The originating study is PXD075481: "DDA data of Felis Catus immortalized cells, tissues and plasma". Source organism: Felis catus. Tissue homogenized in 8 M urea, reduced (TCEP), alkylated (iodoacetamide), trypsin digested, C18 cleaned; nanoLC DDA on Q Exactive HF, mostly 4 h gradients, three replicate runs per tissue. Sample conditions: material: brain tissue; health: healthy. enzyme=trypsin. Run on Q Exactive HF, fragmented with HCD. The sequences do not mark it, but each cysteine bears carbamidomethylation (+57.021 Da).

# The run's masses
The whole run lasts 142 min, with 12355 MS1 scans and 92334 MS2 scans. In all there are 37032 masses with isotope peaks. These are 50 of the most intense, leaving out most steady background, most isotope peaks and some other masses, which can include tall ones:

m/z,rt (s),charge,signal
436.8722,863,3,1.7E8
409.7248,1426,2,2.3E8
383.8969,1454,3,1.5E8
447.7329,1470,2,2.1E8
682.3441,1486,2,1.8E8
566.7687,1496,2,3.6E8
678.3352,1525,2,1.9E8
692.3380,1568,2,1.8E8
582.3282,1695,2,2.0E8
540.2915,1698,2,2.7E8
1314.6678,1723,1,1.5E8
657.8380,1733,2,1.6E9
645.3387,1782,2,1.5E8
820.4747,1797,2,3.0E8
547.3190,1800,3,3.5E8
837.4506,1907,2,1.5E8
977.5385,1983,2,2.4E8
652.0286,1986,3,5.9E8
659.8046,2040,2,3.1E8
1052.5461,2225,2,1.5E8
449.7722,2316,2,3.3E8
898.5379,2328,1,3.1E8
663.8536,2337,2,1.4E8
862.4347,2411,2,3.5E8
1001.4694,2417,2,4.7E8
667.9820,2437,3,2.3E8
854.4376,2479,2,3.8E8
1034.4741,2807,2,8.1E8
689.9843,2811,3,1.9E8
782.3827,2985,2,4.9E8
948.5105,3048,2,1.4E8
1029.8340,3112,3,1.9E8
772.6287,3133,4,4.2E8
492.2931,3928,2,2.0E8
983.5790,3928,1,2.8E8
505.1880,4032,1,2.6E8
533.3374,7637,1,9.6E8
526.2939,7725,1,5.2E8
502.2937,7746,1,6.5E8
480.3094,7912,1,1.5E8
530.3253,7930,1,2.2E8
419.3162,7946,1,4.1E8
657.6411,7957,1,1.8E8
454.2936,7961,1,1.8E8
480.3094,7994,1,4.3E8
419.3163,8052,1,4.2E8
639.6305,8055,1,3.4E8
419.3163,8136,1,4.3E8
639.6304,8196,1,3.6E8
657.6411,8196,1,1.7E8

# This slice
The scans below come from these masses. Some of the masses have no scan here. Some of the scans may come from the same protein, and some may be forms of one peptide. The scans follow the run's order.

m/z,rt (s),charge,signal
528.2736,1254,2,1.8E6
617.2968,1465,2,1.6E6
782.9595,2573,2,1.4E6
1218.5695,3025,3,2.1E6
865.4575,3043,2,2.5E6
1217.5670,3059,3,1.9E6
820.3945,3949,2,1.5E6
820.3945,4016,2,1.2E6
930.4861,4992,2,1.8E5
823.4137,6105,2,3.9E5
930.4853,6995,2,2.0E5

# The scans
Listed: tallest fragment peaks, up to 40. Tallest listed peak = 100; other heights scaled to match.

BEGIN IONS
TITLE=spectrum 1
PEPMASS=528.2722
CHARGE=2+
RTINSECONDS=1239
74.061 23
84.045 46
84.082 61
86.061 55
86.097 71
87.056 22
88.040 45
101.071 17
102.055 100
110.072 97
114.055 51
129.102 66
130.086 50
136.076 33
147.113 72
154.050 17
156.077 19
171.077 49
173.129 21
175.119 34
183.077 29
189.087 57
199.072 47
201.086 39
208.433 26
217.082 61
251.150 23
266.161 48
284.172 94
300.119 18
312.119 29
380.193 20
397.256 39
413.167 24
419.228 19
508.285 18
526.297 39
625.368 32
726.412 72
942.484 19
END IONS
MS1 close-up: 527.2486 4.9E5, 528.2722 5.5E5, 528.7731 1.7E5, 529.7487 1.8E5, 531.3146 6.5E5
Identified fragments:
| m/z | ion |
|---|---|
| 74.061 | imm T |
| 84.045 | imm E-H2O |
| 84.082 | imm K-NH3 |
| 86.061 | a1 |
| 86.097 | imm L/I |
| 102.055 | imm E |
| 110.072 | imm H |
| 114.055 | b1 |
| 129.102 | y1-H2O |
| 130.086 | y1-NH3 |
| 147.113 | y1 |
| 183.077 | b2-H2O |
| 189.087 | int SE-CO |
| 199.072 | int SE-H2O |
| 201.086 | b2 |
| 217.082 | int SE |
| 251.150 | int LH |
| 266.161 | y2-H2O |
| 284.172 | y2 |
| 312.119 | b3-H2O |
| 380.193 | int ELH |
| 397.256 | y3 |
| 413.167 | b4-H2O |
| 419.228 | y7-H2O++ |
| 508.285 | y4-H2O |
| 526.297 | y4 |
| 625.368 | y5 |
| 726.412 | y6 |
| 942.484 | y8 |
What it could be:
1. (+42.01)-ASETVELHK - 99%

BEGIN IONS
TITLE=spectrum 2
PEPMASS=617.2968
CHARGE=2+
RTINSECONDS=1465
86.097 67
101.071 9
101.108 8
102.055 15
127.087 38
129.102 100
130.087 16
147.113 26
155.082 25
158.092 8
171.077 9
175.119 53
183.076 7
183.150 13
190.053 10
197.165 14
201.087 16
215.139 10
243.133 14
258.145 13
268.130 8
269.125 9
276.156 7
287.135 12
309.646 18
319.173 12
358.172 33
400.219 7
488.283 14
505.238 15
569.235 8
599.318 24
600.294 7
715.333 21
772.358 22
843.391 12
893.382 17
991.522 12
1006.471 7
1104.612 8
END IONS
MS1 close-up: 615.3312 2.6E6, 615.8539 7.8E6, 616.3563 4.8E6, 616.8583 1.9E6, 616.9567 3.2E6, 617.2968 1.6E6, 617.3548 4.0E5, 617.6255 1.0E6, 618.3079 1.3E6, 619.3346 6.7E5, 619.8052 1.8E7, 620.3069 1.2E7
Identified fragments:
| m/z | ion |
|---|---|
| 102.055 | a1 |
| 158.092 | y1-NH3 |
| 175.119 | y1 |
| 183.076 | b2-H2O |
| 201.087 | b2 |
| 319.173 | y3 |
| 505.238 | y5 |
| 600.294 | b5 |
What it could be:
1. EAGWRAGGESGR at M+1 - 85%

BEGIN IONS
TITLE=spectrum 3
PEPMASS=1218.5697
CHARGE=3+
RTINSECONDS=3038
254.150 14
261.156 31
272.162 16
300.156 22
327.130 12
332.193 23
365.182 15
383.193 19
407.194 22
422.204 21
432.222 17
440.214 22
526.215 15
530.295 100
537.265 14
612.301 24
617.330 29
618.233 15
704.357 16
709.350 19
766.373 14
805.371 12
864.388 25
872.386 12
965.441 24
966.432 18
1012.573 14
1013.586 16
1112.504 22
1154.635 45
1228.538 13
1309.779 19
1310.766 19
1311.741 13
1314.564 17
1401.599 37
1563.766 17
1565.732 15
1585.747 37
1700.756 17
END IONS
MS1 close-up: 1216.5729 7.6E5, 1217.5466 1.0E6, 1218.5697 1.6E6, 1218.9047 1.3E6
Identified fragments:
| m/z | ion |
|---|---|
| 261.156 | y3 |
| 272.162 | a3 |
| 300.156 | b3 |
| 332.193 | y4 |
| 383.193 | b4-H2O |
| 407.194 | int PPPD |
| 440.214 | b5-H2O |
| 530.295 | y6 |
| 537.265 | b6-H2O |
| 612.301 | int PPDSSK |
| 617.330 | y7 |
| 704.357 | y8 |
| 864.388 | y9 |
| 965.441 | y10 |
| 1112.504 | y11 |
| 1314.564 | y13 |
| 1401.599 | y14 |
| 1700.756 | y17 |
What it could be:
1. EGITGPPPDSSKPM(+15.99)GPSDAIDALSSDFTCSSPTAGGK at M+3 - 60%
2. EGITGPPPDSSKP(+15.99)MGPSDAIDALSSDFTCSSPTAGGK at M+3 - 10%
3. EGITGPPPDSSKPMGP(+15.99)SDAIDALSSDFTCSSPTAGGK at M+3 - 10%

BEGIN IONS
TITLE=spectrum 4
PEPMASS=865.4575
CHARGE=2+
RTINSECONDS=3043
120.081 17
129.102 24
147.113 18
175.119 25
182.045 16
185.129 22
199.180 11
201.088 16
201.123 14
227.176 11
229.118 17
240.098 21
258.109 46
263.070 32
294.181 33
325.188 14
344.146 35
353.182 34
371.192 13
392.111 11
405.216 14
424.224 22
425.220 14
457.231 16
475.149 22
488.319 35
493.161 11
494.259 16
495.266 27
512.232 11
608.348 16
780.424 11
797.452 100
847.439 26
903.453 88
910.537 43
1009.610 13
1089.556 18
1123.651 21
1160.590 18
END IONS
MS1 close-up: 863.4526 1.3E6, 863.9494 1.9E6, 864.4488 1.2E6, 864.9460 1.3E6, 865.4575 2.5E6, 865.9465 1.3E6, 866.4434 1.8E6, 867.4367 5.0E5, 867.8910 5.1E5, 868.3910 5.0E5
Identified fragments:
| m/z | ion |
|---|---|
| 175.119 | y1 |
| 201.123 | a2 |
| 229.118 | b2 |
| 344.146 | b3 |
| 371.192 | int SVPS |
| 457.231 | b4 |
| 903.453 | y9 |
| 1089.556 | y11 |
| 1160.590 | y12 |
What it could be:
1. DLDLLASVPSPSSSVSR - 90%
Apparently also in the isolation window: DM(+15.99)ETLNVLPPDVLTR/2 at m/z 864.95, with b2 263.070, b3 392.111, y4 488.319, b4 493.161, y7 797.452, y8 910.537, y9 1009.610, y10 1123.651

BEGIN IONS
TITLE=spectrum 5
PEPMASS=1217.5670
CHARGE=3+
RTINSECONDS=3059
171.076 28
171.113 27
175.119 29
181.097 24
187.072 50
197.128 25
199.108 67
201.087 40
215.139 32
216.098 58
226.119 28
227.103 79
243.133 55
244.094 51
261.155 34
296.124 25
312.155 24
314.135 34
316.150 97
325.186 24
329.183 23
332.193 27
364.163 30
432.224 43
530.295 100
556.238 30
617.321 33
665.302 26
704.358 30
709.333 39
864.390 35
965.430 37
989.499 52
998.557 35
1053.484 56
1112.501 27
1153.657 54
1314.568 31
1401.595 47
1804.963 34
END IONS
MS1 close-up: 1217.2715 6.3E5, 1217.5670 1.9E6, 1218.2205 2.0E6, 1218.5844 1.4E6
Identified fragments:
| m/z | ion |
|---|---|
| 187.072 | b2 |
| 261.155 | y3 |
| 329.183 | int GITG |
| 332.193 | y4 |
| 530.295 | y6 |
| 617.321 | y7 |
| 704.358 | y8 |
| 864.390 | y9 |
| 965.430 | y10 |
| 1112.501 | y11 |
| 1314.568 | y13 |
| 1401.595 | y14 |
What it could be:
1. EGITGPPPDSSKPM(+15.99)GPSDAIDALSSDFTCSSPTAGGK - 90%

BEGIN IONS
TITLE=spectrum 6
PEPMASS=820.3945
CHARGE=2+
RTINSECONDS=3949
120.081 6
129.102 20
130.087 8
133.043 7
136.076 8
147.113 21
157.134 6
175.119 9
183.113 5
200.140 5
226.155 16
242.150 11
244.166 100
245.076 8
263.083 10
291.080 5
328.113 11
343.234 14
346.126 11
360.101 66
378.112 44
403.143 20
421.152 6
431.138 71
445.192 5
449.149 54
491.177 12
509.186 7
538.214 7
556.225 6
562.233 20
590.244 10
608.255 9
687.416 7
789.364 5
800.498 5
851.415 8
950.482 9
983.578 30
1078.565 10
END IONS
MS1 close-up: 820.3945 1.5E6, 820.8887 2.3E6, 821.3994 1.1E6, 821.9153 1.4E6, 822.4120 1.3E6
Identified fragments:
| m/z | ion |
|---|---|
| 129.102 | y1-H2O |
| 130.087 | y1-NH3 |
| 133.043 | imm C(cam) |
| 147.113 | y1 |
| 226.155 | y2-H2O |
| 244.166 | y2 |
| 328.113 | b3 |
| 538.214 | b5-NH3 |
| 789.364 | y7 |
| 851.415 | b8 |
What it could be:
1. (-17.03)-QTDVQAKPCSNSPPK - 90%

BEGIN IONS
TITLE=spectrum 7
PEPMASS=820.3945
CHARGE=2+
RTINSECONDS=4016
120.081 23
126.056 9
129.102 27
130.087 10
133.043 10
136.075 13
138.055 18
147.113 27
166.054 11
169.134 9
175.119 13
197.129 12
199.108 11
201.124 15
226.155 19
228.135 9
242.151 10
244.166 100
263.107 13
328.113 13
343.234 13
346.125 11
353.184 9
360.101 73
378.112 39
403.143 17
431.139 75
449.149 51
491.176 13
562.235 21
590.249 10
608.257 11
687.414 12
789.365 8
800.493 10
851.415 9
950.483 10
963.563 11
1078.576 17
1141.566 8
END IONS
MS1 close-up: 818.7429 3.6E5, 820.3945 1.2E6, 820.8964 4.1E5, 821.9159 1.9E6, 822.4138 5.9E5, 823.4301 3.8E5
Same precursor as scan 6. Recurring here: that scan's b3, y1 and y2.
Identified fragments:
| m/z | ion |
|---|---|
| 129.102 | y1-H2O |
| 130.087 | y1-NH3 |
| 133.043 | imm C(cam) |
| 147.113 | y1 |
| 226.155 | y2-H2O |
| 244.166 | y2 |
| 328.113 | b3 |
What it could be:
1. (-17.03)-QTDVQAKPCSNSPPK - 90%

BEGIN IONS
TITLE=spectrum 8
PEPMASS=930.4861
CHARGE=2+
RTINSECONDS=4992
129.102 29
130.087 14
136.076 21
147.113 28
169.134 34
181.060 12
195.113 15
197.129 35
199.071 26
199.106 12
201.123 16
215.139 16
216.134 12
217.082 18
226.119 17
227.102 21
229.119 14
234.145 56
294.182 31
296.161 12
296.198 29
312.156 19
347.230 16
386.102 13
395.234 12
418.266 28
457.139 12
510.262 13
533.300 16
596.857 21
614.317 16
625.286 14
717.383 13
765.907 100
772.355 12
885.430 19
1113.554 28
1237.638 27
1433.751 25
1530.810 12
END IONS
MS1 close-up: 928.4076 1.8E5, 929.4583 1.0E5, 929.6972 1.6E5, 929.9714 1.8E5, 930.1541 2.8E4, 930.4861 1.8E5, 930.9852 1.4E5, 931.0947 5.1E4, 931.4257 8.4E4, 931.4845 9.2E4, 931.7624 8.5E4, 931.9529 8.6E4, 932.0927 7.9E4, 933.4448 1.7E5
Identified fragments:
| m/z | ion |
|---|---|
| 129.102 | y1-H2O |
| 130.087 | y1-NH3 |
| 147.113 | y1 |
| 169.134 | int PV-CO |
| 195.113 | int PP |
| 197.129 | int PV |
| 199.071 | b2-H2O |
| 201.123 | int SL |
| 216.134 | y2-H2O |
| 217.082 | b2 |
| 229.119 | int LD |
| 234.145 | y2 |
| 294.182 | int PPV |
| 312.156 | b3-H2O |
| 347.230 | y3 |
| 418.266 | y4 |
| 625.286 | int PPVTDD |
| 717.383 | y13++ |
| 765.907 | y14++ |
| 1237.638 | y11 |
| 1433.751 | y13 |
| 1530.810 | y14 |
What it could be:
1. ESLPPVTDDFLLDALSK - 99%

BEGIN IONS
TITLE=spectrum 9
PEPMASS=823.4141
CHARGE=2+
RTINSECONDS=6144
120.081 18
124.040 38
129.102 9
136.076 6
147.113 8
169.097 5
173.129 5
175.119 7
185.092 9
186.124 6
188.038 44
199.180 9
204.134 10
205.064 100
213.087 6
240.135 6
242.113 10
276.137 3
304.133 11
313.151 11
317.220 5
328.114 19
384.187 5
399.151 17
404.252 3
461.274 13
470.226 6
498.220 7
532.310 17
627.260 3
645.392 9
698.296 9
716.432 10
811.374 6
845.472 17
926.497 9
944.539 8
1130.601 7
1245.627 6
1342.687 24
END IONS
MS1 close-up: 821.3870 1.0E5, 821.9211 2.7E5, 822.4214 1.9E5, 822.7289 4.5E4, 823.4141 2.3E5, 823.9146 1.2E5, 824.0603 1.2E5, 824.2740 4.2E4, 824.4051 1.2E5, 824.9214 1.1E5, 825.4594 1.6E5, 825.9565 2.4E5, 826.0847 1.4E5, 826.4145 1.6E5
Identified fragments:
| m/z | ion |
|---|---|
| 129.102 | y1-H2O |
| 147.113 | y1 |
| 185.092 | int PD-CO |
| 186.124 | y2-H2O |
| 204.134 | y2 |
| 205.064 | b2 |
| 213.087 | int PD |
| 240.135 | b3-CH4SO |
| 276.137 | a3 |
| 304.133 | b3 |
| 317.220 | y3 |
| 328.114 | int PDD |
| 399.151 | int PDDA |
| 404.252 | y4 |
| 461.274 | y5 |
| 498.220 | int PDDAV |
| 532.310 | y6 |
| 627.260 | int PDDAVE |
| 645.392 | y7 |
| 716.432 | y8 |
| 845.472 | y9 |
| 944.539 | y10 |
| 1130.601 | y12 |
| 1245.627 | y13 |
| 1342.687 | y14 |
What it could be:
1. GM(+15.99)VPDDAVEALAGSLGK - 99%

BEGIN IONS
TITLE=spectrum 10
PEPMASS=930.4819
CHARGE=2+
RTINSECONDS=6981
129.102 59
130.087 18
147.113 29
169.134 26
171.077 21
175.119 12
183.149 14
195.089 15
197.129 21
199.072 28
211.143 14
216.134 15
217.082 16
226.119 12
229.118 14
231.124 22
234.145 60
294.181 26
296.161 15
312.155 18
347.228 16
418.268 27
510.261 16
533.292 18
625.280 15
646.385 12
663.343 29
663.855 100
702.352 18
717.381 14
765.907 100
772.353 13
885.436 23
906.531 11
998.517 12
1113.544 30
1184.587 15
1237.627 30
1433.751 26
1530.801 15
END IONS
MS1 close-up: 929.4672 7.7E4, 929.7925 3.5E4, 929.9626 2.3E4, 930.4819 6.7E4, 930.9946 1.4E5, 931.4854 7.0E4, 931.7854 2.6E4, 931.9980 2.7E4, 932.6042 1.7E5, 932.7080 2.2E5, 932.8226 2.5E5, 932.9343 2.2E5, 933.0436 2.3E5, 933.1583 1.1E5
The same precursor as scan 8, but 33 min later. Recurring here: that scan's y2, y3, y4, y11, y13, y13++, y14 and y14++.
Identified fragments:
| m/z | ion |
|---|---|
| 129.102 | y1-H2O |
| 130.087 | y1-NH3 |
| 147.113 | y1 |
| 169.134 | int PV-CO |
| 183.149 | int LP-CO |
| 197.129 | int PV |
| 199.072 | b2-H2O |
| 211.143 | int LP |
| 216.134 | y2-H2O |
| 217.082 | b2 |
| 229.118 | int LD |
| 234.145 | y2 |
| 294.181 | int PPV |
| 312.155 | b3-H2O |
| 347.228 | y3 |
| 418.268 | y4 |
| 533.292 | y5 |
| 625.280 | int PPVTDD |
| 646.385 | y6 |
| 717.381 | y13++ |
| 765.907 | y14++ |
| 906.531 | y8 |
| 1237.627 | y11 |
| 1433.751 | y13 |
| 1530.801 | y14 |
What it could be:
1. ESLPPVTDDFLLDALSK - 99%

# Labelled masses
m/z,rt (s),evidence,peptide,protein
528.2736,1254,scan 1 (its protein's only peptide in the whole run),(+42.01)-ASETVELHK,SARNP (rests on one peptide)
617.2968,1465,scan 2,EAGWRAGGESGR at M+1,-
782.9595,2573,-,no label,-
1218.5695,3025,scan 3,EGITGPPPDSSKPM(+15.99)GPSDAIDALSSDFTCSSPTAGGK at M+3 (site uncertain),CAST
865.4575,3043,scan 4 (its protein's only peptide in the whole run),DLDLLASVPSPSSSVSR,SMAP2 (rests on one peptide)
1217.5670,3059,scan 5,EGITGPPPDSSKPM(+15.99)GPSDAIDALSSDFTCSSPTAGGK,CAST
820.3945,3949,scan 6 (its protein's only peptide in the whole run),(-17.03)-QTDVQAKPCSNSPPK,UHRF2 (rests on one peptide)
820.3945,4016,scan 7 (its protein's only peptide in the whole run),(-17.03)-QTDVQAKPCSNSPPK,UHRF2 (rests on one peptide)
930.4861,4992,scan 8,ESLPPVTDDFLLDALSK,CAST
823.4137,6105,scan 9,GM(+15.99)VPDDAVEALAGSLGK,CAST
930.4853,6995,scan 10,ESLPPVTDDFLLDALSK,CAST

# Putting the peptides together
- Scans 3, 5, 8, 9 and 10: 3 peptides of Calpastatin (CAST, A0ABI7WUM1). These scans cover residues 296-332, 512-528 and 586-602 of its 799 residues.